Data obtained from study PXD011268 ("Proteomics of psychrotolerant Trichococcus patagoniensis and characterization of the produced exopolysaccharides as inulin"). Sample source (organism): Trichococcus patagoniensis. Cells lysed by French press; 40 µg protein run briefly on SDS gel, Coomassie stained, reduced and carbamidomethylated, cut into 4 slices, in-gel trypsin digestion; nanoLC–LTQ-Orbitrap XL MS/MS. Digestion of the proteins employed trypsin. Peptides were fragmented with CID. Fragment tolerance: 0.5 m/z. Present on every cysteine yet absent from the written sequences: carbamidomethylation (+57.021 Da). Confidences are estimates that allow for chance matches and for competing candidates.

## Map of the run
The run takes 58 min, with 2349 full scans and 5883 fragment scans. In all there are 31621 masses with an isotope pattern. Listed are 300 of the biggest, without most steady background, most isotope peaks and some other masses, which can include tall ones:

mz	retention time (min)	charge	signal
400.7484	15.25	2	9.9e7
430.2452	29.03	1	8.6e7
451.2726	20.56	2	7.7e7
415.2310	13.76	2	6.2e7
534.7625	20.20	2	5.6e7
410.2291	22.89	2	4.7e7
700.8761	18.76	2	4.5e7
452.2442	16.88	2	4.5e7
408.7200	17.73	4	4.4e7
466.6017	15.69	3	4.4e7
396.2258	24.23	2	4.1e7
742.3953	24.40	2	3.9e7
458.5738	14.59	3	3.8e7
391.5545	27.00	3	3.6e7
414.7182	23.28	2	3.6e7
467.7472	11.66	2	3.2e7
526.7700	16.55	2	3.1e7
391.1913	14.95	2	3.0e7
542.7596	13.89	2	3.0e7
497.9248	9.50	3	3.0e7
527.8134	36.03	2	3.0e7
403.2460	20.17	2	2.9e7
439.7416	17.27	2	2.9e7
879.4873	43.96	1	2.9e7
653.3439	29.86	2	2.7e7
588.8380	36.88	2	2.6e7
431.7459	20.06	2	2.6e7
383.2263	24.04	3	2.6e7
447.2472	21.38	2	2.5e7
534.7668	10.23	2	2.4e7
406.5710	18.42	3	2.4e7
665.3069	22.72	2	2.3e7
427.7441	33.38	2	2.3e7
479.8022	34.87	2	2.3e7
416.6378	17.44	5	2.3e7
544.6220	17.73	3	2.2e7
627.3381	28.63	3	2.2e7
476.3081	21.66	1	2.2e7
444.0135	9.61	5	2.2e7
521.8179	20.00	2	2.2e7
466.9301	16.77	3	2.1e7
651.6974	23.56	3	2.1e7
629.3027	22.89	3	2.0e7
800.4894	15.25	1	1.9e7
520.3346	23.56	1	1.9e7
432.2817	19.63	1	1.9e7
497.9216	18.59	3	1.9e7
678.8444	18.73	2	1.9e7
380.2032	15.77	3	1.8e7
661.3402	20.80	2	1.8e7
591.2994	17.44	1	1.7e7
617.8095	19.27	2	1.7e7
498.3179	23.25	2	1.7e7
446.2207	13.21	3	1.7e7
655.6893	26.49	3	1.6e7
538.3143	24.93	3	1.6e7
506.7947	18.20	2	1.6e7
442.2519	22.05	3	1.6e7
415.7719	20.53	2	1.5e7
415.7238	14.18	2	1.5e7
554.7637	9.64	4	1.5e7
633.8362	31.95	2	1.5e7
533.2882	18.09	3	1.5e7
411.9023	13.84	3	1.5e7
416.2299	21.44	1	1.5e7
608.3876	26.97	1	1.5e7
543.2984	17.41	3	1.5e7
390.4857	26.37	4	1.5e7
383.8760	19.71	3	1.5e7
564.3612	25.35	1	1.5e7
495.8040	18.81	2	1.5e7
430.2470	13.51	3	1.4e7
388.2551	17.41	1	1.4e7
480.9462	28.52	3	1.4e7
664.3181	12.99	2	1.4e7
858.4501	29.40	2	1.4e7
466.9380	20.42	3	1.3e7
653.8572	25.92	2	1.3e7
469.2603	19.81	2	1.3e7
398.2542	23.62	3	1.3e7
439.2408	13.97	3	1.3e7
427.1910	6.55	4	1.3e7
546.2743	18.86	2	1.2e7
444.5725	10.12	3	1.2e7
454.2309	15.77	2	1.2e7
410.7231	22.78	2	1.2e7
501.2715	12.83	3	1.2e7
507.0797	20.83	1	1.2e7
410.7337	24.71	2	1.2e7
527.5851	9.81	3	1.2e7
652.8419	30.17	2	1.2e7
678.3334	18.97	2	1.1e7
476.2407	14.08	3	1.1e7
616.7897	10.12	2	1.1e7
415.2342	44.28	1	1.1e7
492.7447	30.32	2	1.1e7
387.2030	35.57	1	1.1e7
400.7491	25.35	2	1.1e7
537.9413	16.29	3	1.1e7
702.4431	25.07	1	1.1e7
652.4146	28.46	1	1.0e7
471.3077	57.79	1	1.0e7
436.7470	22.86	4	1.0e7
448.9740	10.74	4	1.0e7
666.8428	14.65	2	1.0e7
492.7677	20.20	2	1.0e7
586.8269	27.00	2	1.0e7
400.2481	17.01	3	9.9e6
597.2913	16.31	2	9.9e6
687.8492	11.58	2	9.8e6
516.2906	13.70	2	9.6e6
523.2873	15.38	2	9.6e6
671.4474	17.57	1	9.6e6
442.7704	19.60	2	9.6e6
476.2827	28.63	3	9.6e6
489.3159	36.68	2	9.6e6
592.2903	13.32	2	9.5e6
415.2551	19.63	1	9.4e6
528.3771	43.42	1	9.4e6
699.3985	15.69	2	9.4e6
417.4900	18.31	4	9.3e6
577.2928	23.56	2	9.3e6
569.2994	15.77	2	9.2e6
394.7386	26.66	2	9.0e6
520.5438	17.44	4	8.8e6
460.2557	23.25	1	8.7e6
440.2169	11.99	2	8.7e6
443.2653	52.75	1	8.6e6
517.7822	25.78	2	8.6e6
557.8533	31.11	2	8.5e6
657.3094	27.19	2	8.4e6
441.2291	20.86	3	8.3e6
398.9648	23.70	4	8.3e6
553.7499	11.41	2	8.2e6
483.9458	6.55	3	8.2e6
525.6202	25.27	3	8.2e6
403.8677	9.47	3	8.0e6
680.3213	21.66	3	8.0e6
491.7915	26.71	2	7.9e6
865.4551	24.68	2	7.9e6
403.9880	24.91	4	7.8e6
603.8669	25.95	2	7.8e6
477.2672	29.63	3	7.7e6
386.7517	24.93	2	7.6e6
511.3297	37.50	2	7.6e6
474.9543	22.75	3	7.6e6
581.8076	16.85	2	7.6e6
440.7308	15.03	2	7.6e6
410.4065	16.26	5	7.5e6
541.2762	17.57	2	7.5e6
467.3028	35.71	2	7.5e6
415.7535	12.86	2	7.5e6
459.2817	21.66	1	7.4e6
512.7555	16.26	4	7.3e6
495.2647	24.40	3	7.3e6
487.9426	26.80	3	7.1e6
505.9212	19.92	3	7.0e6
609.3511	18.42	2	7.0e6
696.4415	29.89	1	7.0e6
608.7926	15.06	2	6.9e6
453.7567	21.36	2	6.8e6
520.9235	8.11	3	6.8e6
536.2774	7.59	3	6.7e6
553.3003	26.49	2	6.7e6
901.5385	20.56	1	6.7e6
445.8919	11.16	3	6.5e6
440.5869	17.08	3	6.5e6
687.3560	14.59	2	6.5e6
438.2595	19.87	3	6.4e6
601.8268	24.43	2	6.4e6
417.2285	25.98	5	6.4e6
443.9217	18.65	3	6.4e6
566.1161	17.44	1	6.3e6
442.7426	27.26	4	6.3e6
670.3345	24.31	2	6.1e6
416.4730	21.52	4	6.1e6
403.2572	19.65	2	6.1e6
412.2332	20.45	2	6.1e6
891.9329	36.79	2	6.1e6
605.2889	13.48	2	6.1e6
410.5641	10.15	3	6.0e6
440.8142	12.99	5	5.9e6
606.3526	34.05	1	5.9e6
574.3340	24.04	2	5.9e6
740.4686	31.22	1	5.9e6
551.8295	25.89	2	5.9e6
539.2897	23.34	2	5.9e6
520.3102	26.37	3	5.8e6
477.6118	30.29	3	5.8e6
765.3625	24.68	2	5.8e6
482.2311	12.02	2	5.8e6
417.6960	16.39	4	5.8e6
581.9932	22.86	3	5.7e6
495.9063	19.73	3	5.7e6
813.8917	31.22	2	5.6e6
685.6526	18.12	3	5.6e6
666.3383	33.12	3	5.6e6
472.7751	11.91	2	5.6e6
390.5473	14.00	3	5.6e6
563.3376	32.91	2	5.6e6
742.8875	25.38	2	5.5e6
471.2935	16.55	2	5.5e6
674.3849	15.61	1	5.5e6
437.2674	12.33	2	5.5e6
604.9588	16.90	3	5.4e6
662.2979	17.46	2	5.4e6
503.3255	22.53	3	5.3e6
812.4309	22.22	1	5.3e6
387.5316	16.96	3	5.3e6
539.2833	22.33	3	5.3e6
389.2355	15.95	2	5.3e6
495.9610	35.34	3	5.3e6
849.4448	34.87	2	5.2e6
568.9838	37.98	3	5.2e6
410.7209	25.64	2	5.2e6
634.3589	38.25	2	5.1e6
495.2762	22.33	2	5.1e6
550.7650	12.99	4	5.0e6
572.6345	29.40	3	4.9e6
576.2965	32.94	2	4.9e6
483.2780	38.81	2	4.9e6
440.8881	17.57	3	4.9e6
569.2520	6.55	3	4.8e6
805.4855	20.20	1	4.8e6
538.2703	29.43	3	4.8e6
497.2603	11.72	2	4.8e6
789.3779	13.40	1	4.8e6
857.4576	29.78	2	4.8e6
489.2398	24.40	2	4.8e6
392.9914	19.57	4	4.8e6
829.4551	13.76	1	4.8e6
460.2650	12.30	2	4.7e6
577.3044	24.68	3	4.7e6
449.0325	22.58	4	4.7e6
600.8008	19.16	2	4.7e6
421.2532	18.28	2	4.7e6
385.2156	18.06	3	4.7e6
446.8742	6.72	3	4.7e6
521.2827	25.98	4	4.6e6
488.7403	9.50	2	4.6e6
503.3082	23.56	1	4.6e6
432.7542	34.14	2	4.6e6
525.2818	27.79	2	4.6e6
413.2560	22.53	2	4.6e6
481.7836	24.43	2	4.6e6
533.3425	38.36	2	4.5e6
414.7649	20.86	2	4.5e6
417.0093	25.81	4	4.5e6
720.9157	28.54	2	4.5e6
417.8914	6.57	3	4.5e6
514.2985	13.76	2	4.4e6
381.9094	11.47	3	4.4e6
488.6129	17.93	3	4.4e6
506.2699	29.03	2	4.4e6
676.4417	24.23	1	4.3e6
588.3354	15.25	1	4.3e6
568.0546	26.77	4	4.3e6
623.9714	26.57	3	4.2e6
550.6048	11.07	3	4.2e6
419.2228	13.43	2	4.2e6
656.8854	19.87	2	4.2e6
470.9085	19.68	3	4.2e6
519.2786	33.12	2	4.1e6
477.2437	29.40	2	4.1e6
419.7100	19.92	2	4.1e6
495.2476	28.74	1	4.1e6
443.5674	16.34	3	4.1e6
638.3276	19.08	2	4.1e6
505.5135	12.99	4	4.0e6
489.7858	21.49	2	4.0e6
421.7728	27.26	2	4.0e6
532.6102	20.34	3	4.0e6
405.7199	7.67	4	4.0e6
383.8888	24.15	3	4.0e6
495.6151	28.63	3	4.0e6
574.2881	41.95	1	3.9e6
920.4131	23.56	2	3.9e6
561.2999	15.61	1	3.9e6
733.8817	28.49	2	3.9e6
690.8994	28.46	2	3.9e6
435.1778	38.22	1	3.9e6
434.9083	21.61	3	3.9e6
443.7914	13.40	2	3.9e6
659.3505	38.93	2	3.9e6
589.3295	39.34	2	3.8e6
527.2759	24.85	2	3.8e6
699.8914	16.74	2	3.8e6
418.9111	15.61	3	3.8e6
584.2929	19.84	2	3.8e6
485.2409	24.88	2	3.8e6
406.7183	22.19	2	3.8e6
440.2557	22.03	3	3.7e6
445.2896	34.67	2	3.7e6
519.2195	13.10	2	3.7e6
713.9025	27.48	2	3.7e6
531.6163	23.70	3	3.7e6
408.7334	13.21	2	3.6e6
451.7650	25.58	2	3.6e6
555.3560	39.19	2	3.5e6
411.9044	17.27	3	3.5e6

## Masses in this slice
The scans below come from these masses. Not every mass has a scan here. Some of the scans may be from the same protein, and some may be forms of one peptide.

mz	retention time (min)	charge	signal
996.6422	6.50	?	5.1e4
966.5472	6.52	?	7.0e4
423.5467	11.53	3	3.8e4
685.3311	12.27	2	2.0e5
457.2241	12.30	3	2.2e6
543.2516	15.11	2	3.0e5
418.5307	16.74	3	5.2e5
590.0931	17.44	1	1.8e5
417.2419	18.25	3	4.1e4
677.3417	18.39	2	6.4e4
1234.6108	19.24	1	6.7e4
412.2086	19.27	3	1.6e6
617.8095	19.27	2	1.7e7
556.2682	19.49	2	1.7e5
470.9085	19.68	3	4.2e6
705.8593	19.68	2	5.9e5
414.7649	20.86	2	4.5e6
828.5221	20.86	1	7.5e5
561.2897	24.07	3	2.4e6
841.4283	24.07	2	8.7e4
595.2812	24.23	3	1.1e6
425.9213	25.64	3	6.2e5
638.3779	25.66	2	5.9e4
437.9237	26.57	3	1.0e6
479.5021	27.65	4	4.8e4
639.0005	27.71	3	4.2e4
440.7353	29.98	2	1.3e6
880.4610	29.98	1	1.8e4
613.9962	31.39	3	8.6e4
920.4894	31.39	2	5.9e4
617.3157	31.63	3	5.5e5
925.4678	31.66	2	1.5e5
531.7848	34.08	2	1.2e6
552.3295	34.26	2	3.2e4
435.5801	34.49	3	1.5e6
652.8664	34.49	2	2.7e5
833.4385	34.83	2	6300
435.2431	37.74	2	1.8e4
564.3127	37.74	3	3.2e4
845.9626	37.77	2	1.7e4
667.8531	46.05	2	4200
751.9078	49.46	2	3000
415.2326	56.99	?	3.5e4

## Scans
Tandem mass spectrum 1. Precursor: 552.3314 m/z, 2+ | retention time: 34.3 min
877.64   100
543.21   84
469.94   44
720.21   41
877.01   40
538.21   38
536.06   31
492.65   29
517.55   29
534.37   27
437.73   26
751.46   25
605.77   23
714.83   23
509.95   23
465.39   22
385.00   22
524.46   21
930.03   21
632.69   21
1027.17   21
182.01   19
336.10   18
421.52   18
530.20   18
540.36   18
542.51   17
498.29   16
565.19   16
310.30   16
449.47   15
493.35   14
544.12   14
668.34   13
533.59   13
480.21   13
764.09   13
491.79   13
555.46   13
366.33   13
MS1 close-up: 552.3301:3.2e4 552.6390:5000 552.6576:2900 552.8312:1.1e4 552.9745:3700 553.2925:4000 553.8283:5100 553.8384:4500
First choice: ILGTLIGTGMK (very high, 99%)
Ion assignments:
385.00,b4
480.21,b5-H2O
498.29,b5
543.21,p-H2O++
668.34,b7
877.64,y9

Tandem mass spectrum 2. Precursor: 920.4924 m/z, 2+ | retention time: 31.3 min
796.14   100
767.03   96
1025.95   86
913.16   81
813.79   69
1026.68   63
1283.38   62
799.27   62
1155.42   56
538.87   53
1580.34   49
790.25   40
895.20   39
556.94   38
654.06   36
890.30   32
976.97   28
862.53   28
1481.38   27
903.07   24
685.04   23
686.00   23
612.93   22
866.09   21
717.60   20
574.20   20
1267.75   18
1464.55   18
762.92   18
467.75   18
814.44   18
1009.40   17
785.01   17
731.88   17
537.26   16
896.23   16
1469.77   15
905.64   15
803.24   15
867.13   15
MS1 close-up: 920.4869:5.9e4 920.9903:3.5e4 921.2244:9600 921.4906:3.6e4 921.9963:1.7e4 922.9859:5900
First choice: ELQDAQEIPNETIVIK (very high, 99%)
Ion assignments:
467.75,b4-H2O
538.87,b5-H2O
556.94,b5
685.04,b6
796.14,b7-H2O
799.27,y14++
913.16,y8
1009.40,y9-NH3
1155.42,y10
1283.38,y11
1469.77,y13
1481.38,b13
1580.34,b14

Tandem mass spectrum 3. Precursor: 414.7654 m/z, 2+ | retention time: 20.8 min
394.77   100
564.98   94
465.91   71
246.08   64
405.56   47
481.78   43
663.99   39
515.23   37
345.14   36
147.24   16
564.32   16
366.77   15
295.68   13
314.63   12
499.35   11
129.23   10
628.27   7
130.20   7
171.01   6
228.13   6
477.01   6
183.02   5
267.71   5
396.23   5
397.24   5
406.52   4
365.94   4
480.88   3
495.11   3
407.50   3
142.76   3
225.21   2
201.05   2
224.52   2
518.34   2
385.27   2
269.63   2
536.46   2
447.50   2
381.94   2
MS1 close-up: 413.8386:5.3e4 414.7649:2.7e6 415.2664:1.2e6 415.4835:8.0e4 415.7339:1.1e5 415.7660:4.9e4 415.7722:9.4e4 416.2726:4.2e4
First choice: EAIVAVVK (very high, 98%)
Ion assignments:
147.24,y1
183.02,b2-H2O
201.05,b2
228.13,y2-H2O
246.08,y2
314.63,y6++
345.14,y3
405.56,p-H2O++
515.23,y5
628.27,y6

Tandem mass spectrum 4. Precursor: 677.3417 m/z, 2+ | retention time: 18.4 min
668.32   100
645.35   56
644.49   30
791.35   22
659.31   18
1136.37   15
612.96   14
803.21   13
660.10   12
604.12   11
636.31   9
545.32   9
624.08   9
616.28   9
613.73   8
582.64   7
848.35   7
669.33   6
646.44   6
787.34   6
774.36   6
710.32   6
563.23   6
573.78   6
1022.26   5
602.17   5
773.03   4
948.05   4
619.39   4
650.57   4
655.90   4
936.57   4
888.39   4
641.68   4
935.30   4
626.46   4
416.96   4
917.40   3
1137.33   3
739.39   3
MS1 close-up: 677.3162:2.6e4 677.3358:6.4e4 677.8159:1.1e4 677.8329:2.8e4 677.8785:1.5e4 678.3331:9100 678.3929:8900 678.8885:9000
First choice: ERMQVFGSSNKA (high, 90%)
Ion assignments:
416.96,b3
545.32,b4
563.23,y6
612.96,y11++
616.28,a5
626.46,b5-H2O
644.49,b5
668.32,p-H2O++
710.32,y7
774.36,b6-NH3
791.35,b6
848.35,b7
917.40,b8-H2O
935.30,b8
1022.26,b9
1136.37,b10
1137.33,b10 isotope

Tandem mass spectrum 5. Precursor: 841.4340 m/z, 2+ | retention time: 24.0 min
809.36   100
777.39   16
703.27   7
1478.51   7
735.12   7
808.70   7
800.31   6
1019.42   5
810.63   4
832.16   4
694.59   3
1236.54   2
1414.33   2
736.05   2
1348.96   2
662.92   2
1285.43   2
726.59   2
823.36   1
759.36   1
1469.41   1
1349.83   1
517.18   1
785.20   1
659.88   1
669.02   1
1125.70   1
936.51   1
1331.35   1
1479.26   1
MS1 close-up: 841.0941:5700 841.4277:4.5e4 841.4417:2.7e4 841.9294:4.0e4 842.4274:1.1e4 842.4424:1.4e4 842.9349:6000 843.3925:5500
First choice: LVSM(+15.99)TDM(+15.99)LNKALEGK (very high, 99%)
Ion assignments:
517.18,y5
735.12,y13++
1236.54,b11
1478.51,b13

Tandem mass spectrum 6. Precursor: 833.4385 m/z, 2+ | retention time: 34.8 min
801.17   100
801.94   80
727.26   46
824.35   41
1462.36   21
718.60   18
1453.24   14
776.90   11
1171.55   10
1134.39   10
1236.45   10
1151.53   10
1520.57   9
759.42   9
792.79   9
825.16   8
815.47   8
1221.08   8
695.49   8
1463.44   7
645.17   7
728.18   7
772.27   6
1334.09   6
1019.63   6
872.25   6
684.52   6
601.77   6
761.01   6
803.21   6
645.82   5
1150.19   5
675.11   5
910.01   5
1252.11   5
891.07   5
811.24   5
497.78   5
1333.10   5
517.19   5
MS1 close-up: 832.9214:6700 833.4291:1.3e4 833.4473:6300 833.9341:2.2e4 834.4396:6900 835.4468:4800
Relative to scan 5, this peptide measures about 15.99 Da lighter. Shared peaks include scan 5's y5. Moved by the same mass, divided by the ion's charge: that scan's b13 to 1462.36, y13++ to 727.26.
First choice: LVSMTDM(+15.99)LNKALEGK (very high, 98%)
Ion assignments:
517.19,y5
645.17,y6
727.26,y13++
759.42,y7
776.90,y14++
824.35,p-H2O++
872.25,y8
1019.63,y9
1134.39,y10
1462.36,b13
1463.44,b13 isotope

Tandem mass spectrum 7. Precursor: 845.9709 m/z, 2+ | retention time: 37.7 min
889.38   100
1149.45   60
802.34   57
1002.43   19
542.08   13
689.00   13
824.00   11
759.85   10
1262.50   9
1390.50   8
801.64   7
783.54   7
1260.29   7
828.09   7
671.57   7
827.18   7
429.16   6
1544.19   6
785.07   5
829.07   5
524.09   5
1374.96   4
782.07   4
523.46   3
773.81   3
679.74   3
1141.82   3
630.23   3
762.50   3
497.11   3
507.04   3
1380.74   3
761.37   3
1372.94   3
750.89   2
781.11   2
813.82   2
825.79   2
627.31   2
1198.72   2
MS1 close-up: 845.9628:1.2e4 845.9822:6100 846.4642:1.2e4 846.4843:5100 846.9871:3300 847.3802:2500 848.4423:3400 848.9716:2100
First choice: TAQQLFIPM(+15.99)TIGGGIK (very high, 99%)
Ion assignments:
429.16,b4
524.09,b5-H2O
542.08,b5
627.31,y7-H2O
689.00,b6
759.85,y14++
785.07,b7-NH3
802.34,b7
889.38,y9
1002.43,y10
1149.45,y11
1262.50,y12
1390.50,y13

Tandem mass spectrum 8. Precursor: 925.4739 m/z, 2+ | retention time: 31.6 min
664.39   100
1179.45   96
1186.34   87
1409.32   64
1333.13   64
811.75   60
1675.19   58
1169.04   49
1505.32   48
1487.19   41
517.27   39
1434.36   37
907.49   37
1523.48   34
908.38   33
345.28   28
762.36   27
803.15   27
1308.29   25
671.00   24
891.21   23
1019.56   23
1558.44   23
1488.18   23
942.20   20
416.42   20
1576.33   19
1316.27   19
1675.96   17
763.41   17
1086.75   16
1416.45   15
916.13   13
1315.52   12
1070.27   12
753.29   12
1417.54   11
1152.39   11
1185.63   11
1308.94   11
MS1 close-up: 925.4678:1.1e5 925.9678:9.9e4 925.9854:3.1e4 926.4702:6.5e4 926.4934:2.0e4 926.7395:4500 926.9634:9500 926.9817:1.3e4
First choice: INVNTECQQVFTAAVR (very high, 99%)
Ion assignments:
517.27,y5
664.39,y6
671.00,b6
753.29,y13-H2O++
762.36,y13++
803.15,a7
811.75,y14++
891.21,y8
916.13,p-H2O++
942.20,b8-NH3
1019.56,y9
1070.27,b9-NH3
1179.45,y10
1186.34,b10
1308.29,y11
1315.52,b11-H2O
1316.27,b11-NH3
1333.13,b11
1409.32,y12
1416.45,b12-H2O
1417.54,b12-H2O isotope
1434.36,b12
1505.32,b13
1523.48,y13
1558.44,b14-H2O
1576.33,b14

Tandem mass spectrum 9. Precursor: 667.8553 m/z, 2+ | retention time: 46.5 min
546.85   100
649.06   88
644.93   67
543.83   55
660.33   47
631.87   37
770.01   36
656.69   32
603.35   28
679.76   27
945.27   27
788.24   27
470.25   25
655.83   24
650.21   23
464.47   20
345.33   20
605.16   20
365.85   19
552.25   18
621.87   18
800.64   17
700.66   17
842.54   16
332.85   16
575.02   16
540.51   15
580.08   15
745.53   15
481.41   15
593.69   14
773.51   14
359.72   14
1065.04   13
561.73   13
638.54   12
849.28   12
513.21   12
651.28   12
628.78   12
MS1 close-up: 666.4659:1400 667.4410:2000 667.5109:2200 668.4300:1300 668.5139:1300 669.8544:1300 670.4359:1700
First choice: ELFGDILSDGIR (very high, 99%)
Ion assignments:
546.85,y10++ or y5
603.35,y11++
660.33,y6
773.51,y7
788.24,b7
945.27,y9

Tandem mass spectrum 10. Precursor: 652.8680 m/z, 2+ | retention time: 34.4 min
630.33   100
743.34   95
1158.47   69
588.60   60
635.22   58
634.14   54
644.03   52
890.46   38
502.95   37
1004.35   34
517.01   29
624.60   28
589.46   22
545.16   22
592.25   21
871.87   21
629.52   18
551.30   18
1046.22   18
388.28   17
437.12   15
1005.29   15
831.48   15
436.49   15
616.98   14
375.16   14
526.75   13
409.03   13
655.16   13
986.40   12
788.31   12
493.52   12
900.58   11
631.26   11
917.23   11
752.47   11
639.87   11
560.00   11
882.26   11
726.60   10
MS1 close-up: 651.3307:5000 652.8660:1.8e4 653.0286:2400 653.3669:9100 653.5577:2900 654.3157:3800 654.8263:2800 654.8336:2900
First choice: GAGDNFILEKLK (very high, 99%)
Ion assignments:
388.28,y3
502.95,y8++
545.16,b6-NH3
551.30,y9-H2O++
588.60,y10++
630.33,y5
631.26,y5 isotope
644.03,p-H2O++
743.34,y6
788.31,b8
890.46,y7
917.23,b9
1004.35,y8
1005.29,y8 isotope
1158.47,b11

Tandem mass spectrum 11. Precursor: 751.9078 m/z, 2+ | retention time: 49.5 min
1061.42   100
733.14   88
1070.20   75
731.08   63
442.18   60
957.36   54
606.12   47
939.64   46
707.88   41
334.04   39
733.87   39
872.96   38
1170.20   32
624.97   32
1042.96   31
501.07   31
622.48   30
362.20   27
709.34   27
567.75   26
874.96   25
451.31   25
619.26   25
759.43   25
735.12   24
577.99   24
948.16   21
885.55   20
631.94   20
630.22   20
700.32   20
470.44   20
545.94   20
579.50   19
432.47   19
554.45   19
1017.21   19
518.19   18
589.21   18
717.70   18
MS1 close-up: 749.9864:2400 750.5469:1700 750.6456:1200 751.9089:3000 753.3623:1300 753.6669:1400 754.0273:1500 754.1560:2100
First choice: WFVIDATDIPLGR (high, 90%)
Ion assignments:
334.04,b2
442.18,y4
518.19,a4
957.36,y9
1061.42,b9

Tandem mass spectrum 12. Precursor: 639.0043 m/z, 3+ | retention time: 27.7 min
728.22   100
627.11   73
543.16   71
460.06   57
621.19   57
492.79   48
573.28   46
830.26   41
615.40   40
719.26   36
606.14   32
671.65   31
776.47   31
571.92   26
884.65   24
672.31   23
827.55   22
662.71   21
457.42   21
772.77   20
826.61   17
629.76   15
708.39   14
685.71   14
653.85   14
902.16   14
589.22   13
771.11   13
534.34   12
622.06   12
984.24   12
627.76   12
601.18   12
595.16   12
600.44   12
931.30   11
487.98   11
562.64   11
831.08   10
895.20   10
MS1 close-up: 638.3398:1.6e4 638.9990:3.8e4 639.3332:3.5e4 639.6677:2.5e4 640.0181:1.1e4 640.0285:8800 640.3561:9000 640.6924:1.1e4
First choice: KIEHAEFETGSLLPSEK (very high, 99%)
Ion assignments:
460.06,y4
492.79,b8++
534.34,b9-H2O++
543.16,b9++
571.92,b10++
573.28,y5
615.40,b11++
671.65,b12++
708.39,b6
728.22,b13++
772.77,y14++
830.26,y8
831.08,y8 isotope
931.30,y9
984.24,b8

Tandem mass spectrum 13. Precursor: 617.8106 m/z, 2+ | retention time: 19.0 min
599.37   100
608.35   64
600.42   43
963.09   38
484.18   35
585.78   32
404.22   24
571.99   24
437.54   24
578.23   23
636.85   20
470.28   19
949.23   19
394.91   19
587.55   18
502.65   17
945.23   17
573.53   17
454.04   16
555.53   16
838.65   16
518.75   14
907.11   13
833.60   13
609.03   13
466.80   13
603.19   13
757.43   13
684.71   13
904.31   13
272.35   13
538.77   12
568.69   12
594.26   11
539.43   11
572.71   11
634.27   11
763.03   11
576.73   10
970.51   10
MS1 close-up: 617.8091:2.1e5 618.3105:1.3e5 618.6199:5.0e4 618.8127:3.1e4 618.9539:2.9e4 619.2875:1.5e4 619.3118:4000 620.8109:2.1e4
First choice: LATDANVYDPR (high, 90%)
Ion assignments:
272.35,y2
608.35,p-H2O++

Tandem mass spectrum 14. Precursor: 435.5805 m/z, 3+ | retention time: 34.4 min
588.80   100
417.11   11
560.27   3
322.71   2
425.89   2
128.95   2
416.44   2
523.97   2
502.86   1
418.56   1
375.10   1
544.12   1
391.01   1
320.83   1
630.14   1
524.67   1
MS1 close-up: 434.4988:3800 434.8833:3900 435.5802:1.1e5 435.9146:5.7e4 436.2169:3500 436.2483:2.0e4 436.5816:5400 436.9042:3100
First choice: GAGDNFILEKLK (high, 90%)
Ion assignments:
560.27,y9++
588.80,y10++

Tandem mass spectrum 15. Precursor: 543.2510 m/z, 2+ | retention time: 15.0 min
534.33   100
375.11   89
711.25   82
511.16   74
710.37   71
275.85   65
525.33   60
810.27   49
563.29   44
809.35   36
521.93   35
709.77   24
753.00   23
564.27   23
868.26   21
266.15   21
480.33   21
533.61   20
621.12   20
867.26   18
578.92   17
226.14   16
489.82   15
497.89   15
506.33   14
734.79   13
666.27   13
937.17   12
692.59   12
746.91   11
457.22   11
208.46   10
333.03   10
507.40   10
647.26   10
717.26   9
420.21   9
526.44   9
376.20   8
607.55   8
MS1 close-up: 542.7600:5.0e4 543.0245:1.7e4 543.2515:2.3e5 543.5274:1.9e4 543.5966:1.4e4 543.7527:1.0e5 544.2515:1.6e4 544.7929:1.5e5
First choice: M(+15.99)QVFGSSN(+0.98)KA (high, 85%) / M(+15.99)QVFGSSNKA via the M+1 peak (very low, 5%)
Either deamidation, or the instrument picked a heavier isotope.
Ion assignments (best match):
275.85,b2
333.03,y3
375.11,b3
376.20,b3 isotope
420.21,y4
521.93,b4
534.33,p-H2O++
666.27,b6
711.25,y7
810.27,y8
868.26,b8

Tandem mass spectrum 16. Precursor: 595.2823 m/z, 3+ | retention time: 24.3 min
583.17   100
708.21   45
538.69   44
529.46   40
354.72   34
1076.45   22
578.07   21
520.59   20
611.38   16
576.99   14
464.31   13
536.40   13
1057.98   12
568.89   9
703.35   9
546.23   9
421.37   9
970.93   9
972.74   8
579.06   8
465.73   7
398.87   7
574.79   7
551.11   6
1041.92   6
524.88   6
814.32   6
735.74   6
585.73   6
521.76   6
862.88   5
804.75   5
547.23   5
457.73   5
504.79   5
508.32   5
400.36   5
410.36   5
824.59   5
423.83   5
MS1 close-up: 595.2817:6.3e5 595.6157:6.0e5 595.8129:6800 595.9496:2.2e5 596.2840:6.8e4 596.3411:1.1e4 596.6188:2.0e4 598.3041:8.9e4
First choice: GTHTFTATDGSPFSTTR (low, 60%)
Ion assignments:
354.72,y6++
400.36,b8-H2O++
457.73,b9-H2O++
464.31,y4
538.69,b11++
611.38,y5
708.21,y6
1076.45,b11

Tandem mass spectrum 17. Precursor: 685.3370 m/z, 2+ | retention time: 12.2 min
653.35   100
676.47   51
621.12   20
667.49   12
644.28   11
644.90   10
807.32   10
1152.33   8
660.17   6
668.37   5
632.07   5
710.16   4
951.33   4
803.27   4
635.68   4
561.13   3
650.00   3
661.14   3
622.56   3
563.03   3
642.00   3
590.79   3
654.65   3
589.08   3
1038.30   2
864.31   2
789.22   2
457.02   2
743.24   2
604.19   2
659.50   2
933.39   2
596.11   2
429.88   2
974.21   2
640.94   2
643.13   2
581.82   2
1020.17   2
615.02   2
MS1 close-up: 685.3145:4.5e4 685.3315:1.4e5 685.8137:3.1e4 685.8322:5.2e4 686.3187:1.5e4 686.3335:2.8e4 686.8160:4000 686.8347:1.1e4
Relative to scan 4, the neutral mass is about 15.99 Da heavier. Recurring here: that scan's y7. Moved by the same mass: that scan's b4 to 561.13, b5 to 660.17, b6 to 807.32, b7 to 864.31, b8 to 951.33.
First choice: ERM(+15.99)QVFGSSNKA (very high, 99%)
Ion assignments:
561.13,b4
621.12,y11++
660.17,b5
661.14,b5 isotope
676.47,p-H2O++
710.16,y7
789.22,b6-H2O
807.32,b6
864.31,b7
933.39,b8-H2O
951.33,b8
1038.30,b9
1152.33,b10

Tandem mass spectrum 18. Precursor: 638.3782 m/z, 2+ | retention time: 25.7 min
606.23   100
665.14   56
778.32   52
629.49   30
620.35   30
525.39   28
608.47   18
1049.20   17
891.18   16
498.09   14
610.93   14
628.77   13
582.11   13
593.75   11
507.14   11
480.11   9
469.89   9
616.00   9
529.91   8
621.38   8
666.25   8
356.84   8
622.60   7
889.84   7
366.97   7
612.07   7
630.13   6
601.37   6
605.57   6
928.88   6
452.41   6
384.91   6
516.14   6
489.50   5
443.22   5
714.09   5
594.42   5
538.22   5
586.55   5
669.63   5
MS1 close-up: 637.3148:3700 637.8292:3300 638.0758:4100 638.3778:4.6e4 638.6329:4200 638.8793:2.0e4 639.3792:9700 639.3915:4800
First choice: ILGTLIGTGM(+15.99)KR (very high, 99%)
Ion assignments:
366.97,b4-H2O
384.91,b4
480.11,b5-H2O
498.09,b5
507.14,y4
525.39,y10++
582.11,y11++
629.49,p-H2O++
665.14,y6
666.25,y6 isotope
778.32,y7
891.18,y8
1049.20,y10

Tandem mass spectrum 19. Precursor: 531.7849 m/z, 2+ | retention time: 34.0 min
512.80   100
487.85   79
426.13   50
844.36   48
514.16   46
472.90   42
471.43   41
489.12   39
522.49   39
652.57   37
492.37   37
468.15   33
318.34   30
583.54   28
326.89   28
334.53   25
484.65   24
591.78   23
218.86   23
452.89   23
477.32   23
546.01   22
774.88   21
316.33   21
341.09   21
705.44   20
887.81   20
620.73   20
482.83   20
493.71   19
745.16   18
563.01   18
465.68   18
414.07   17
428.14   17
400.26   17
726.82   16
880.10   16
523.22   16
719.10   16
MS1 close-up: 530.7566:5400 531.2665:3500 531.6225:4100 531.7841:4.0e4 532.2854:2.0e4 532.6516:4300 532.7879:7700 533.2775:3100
First choice: AFVDLNDIR (high, 95%)
Ion assignments:
218.86,b2
522.49,p-H2O++
546.01,b5
745.16,y6
844.36,y7

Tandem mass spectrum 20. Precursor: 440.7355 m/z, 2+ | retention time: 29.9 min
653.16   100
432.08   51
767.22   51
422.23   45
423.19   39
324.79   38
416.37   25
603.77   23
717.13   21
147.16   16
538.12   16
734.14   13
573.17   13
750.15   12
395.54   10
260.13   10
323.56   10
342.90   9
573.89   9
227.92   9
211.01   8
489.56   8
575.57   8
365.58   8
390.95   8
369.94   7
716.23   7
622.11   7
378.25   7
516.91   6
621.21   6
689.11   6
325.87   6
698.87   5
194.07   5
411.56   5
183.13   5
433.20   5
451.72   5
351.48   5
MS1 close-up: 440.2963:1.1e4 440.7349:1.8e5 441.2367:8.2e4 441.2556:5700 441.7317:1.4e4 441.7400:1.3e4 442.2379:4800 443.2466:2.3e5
First choice: LNDFMLK (very high, 99%)
Ion assignments:
211.01,b2-NH3
227.92,b2
260.13,y2
342.90,b3
390.95,y3
538.12,y4
621.21,b5
653.16,y5
716.23,b6-H2O
717.13,b6-NH3
734.14,b6
750.15,y6-NH3
767.22,y6

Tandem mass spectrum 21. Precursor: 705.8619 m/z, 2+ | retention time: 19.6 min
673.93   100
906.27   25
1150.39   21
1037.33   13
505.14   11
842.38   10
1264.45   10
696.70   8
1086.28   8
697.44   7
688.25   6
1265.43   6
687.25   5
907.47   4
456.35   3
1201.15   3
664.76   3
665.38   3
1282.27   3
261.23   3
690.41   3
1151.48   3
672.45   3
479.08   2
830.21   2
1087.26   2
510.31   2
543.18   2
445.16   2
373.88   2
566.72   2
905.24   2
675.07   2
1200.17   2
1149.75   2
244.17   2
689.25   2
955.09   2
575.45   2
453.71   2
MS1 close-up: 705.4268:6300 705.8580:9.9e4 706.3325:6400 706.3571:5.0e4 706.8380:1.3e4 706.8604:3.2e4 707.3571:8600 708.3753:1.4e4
First choice: SRLVSM(+15.99)TDMLNK (very high, 99%)
Ion assignments:
456.35,b4
505.14,y4
543.18,b5
690.41,b6
696.70,p-H2O++
906.27,b8
1037.33,b9
1150.39,b10
1151.48,b10 isotope
1264.45,b11
1265.43,b11 isotope

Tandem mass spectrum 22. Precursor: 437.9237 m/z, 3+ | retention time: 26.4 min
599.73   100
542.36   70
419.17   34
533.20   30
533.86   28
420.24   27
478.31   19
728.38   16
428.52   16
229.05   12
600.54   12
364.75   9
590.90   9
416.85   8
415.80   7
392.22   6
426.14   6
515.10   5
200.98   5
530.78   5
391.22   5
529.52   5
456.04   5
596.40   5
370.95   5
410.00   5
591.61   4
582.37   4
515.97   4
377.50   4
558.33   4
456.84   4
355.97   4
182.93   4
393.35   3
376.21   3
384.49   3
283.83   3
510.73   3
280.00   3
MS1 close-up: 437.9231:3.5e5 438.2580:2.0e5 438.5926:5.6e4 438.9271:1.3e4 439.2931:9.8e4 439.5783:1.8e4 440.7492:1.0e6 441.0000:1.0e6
First choice: IDQVKPEELLK (very high, 99%)
Ion assignments:
200.98,a2
229.05,b2
364.75,y6++
428.52,y7++
478.31,y8++
533.20,y9-H2O++
542.36,y9++
590.90,y10-H2O++
599.73,y10++
728.38,y6

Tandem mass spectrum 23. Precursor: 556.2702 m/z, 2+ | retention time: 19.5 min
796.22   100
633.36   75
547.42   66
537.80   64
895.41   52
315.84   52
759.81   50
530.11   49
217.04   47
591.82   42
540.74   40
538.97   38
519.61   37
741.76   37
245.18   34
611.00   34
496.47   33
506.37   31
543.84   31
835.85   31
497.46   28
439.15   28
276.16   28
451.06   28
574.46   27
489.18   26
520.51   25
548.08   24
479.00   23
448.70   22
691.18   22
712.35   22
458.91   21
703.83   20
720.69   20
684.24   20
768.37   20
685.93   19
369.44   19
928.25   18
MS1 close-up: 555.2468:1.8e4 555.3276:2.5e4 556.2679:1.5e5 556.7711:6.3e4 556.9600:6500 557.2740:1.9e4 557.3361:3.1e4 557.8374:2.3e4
First choice: SEVYLEDTR (very high, 99%)
Ion assignments:
217.04,b2
276.16,y2
479.00,b4
547.42,p-H2O++
633.36,y5
796.22,y6
895.41,y7

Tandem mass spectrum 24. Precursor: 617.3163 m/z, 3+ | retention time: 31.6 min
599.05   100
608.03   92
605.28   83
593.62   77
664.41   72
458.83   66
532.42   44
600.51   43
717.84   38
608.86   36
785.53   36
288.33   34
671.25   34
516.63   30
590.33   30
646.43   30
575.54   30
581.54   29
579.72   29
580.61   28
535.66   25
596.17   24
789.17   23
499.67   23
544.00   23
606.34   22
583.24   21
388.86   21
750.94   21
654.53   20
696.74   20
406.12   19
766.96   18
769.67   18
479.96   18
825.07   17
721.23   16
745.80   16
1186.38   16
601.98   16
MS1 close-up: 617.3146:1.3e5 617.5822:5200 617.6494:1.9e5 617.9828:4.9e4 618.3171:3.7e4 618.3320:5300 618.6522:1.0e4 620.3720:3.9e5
Same neutral mass as scan 8, in a different charge state and at about the same time. Recurring here: scan 8's b6, b10 and y6.
First choice: INVNTECQQVFTAAVR (low, 60%)
Ion assignments:
581.54,y10-H2O++
590.33,y10++
593.62,b10++
664.41,y6
671.25,b6
717.84,b12++
789.17,b14++
1186.38,b10

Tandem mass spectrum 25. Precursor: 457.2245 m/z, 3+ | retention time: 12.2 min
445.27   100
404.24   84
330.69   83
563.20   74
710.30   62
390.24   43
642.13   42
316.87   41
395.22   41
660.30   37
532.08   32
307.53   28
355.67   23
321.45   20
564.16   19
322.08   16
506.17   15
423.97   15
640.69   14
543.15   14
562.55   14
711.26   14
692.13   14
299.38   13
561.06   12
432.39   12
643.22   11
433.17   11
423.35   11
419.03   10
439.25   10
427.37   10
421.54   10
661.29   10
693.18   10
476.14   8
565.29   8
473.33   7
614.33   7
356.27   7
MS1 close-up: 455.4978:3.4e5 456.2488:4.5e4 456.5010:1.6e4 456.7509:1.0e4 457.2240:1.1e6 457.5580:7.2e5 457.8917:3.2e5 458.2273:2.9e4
Compared with scan 4, the neutral mass is about 15.98 Da heavier. Recurring here: that scan's y6 and y7. Moved by the same mass: that scan's b5 to 660.30.
First choice: ERM(+15.99)QVFGSSNKA (very high, 99%)
Ion assignments:
330.69,b5++
355.67,y7++
404.24,b6++
419.03,y4
476.14,b8++
506.17,y5
543.15,b4-H2O or y10++
563.20,y6
564.16,y6 isotope
640.69,b11++
660.30,b5
661.29,b5 isotope
710.30,y7
711.26,y7 isotope

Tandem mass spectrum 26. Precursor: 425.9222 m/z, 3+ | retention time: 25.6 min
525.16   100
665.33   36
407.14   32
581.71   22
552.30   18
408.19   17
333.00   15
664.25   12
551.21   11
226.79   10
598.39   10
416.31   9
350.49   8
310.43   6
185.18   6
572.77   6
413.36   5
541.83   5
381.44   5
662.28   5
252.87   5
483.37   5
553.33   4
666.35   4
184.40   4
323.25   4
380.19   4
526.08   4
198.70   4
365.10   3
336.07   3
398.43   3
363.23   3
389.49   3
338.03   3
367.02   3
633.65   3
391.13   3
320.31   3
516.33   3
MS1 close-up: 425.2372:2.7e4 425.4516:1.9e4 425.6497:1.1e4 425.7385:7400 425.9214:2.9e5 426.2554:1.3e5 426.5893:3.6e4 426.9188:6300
Same neutral mass as scan 18, at another charge and at about the same time. The peaks in common include that scan's y6, y10++ and y11++.
First choice: ILGTLIGTGM(+15.99)KR (high, 90%)
Ion assignments:
333.00,y6++
525.16,y10++
551.21,b11++
581.71,y11++
665.33,y6
666.35,y6 isotope

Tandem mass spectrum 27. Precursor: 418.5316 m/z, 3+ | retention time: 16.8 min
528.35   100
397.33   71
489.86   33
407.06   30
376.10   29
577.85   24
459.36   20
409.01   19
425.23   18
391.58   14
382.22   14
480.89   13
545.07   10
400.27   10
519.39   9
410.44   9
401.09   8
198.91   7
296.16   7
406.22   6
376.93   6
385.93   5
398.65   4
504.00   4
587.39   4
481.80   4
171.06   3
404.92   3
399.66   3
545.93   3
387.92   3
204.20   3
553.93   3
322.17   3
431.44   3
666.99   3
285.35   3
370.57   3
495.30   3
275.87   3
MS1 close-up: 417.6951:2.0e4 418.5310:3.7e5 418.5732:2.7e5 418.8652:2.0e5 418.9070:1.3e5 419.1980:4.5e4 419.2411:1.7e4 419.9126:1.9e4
First choice: M(+15.99)QEVYQHFR (very high, 99%)
Ion assignments:
322.17,y2
376.10,y5++
425.23,y6++
459.36,y3
480.89,y7-H2O++
489.86,y7++
545.07,y8-H2O++
553.93,y8++
587.39,y4

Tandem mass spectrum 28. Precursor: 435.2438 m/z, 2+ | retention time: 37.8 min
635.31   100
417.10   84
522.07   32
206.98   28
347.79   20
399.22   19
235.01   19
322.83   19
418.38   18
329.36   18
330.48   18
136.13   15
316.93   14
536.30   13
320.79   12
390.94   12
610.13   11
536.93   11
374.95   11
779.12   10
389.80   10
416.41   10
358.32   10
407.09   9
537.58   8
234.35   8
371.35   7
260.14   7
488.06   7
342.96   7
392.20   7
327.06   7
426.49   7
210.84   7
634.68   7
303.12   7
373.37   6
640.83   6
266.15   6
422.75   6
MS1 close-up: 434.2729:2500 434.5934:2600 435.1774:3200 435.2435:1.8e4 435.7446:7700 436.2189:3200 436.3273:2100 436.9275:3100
First choice: AYLFDLK (high, 95%)
Ion assignments:
136.13,Y immonium
206.98,a2
235.01,b2
260.14,y2
347.79,b3
374.95,y3
522.07,y4
610.13,b5
635.31,y5

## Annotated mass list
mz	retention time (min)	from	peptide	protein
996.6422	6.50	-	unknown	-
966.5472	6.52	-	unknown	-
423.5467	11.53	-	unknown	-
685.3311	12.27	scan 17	ERM(+15.99)QVFGSSNKA	Fructose-bisphosphate aldolase (A0A2T5IF45)
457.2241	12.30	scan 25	ERM(+15.99)QVFGSSNKA	Fructose-bisphosphate aldolase (A0A2T5IF45)
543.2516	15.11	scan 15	M(+15.99)QVFGSSN(+0.98)KA	Fructose-bisphosphate aldolase (A0A2T5IF45)
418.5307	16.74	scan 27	M(+15.99)QEVYQHFR	RNA-binding protein YlmH (A0A2T5IR63)
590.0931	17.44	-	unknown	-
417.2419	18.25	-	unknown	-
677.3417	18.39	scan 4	ERMQVFGSSNKA	Fructose-bisphosphate aldolase (A0A2T5IF45)
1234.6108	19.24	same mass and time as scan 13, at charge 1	LATDANVYDPR	Fructose-bisphosphate aldolase (A0A2T5IF45)
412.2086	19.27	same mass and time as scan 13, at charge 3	LATDANVYDPR	Fructose-bisphosphate aldolase (A0A2T5IF45)
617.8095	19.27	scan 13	LATDANVYDPR	Fructose-bisphosphate aldolase (A0A2T5IF45)
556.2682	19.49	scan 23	SEVYLEDTR	Trehalose operon repressor (A0A2T5III5)
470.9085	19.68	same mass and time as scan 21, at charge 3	SRLVSM(+15.99)TDMLNK	Fructose-bisphosphate aldolase (A0A2T5IF45)
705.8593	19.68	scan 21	SRLVSM(+15.99)TDMLNK	Fructose-bisphosphate aldolase (A0A2T5IF45)
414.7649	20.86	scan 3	EAIVAVVK	Fructose-bisphosphate aldolase (A0A2T5IF45)
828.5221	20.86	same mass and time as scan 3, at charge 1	EAIVAVVK	Fructose-bisphosphate aldolase (A0A2T5IF45)
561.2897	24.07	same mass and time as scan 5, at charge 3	LVSM(+15.99)TDM(+15.99)LNKALEGK	Fructose-bisphosphate aldolase (A0A2T5IF45)
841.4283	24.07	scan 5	LVSM(+15.99)TDM(+15.99)LNKALEGK	Fructose-bisphosphate aldolase (A0A2T5IF45)
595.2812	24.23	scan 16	GTHTFTATDGSPFSTTR (uncertain)	Putative spermidine/putrescine transport system ATP-binding protein (A0A2T5IIE2), if the peptide is right
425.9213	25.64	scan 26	ILGTLIGTGM(+15.99)KR	RNA-binding protein YlmH (A0A2T5IR63)
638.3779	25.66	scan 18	ILGTLIGTGM(+15.99)KR	RNA-binding protein YlmH (A0A2T5IR63)
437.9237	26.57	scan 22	IDQVKPEELLK	era
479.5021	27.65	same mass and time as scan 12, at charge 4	KIEHAEFETGSLLPSEK	Trehalose operon repressor (A0A2T5III5)
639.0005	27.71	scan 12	KIEHAEFETGSLLPSEK	Trehalose operon repressor (A0A2T5III5)
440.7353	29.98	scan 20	LNDFMLK	era
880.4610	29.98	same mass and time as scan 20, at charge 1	LNDFMLK	era
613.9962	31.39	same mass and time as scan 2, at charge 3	ELQDAQEIPNETIVIK	Trehalose operon repressor (A0A2T5III5)
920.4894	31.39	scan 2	ELQDAQEIPNETIVIK	Trehalose operon repressor (A0A2T5III5)
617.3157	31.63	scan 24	INVNTECQQVFTAAVR (uncertain)	Fructose-bisphosphate aldolase (A0A2T5IF45), if the peptide is right
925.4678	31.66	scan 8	INVNTECQQVFTAAVR	Fructose-bisphosphate aldolase (A0A2T5IF45)
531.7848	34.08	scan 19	AFVDLNDIR	Putative spermidine/putrescine transport system ATP-binding protein (A0A2T5IIE2)
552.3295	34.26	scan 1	ILGTLIGTGMK	RNA-binding protein YlmH (A0A2T5IR63)
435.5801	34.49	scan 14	GAGDNFILEKLK	era
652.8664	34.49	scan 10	GAGDNFILEKLK	era
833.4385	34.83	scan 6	LVSMTDM(+15.99)LNKALEGK	Fructose-bisphosphate aldolase (A0A2T5IF45)
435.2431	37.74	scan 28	AYLFDLK	xerC
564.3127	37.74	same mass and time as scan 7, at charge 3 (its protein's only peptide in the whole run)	TAQQLFIPM(+15.99)TIGGGIK	hisF (rests on one peptide)
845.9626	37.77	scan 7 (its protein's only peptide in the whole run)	TAQQLFIPM(+15.99)TIGGGIK	hisF (rests on one peptide)
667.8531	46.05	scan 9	ELFGDILSDGIR	RNA-binding protein YlmH (A0A2T5IR63)
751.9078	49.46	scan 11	WFVIDATDIPLGR	rplM
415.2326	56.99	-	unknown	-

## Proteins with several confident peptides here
- Scans 1, 9, 18, 26 and 27: 4 peptides of RNA-binding protein YlmH (C8U37_101125, A0A2T5IR63). These scans cover residues 1-9 and 107-130 of its 259 residues.
- Scans 2, 12 and 23: 3 peptides of Trehalose operon repressor (C8U37_11343, A0A2T5III5). These scans cover residues 14-30, 84-99 and 204-212 of its 238 residues.
- Scans 3, 4, 5, 6, 8, 13, 15, 17, 21 and 25: 7 peptides of Fructose-bisphosphate aldolase (C8U37_11733, A0A2T5IF45). These scans cover residues 2-18, 230-245, 248-258 and 266-285 of its 285 residues. Scan 24 may belong here too.
- Scans 10, 14, 20 and 22: 3 peptides of GTPase Era (era, A0A2T5IKB9). These scans cover residues 74-80, 103-114 and 127-137 of its 303 residues.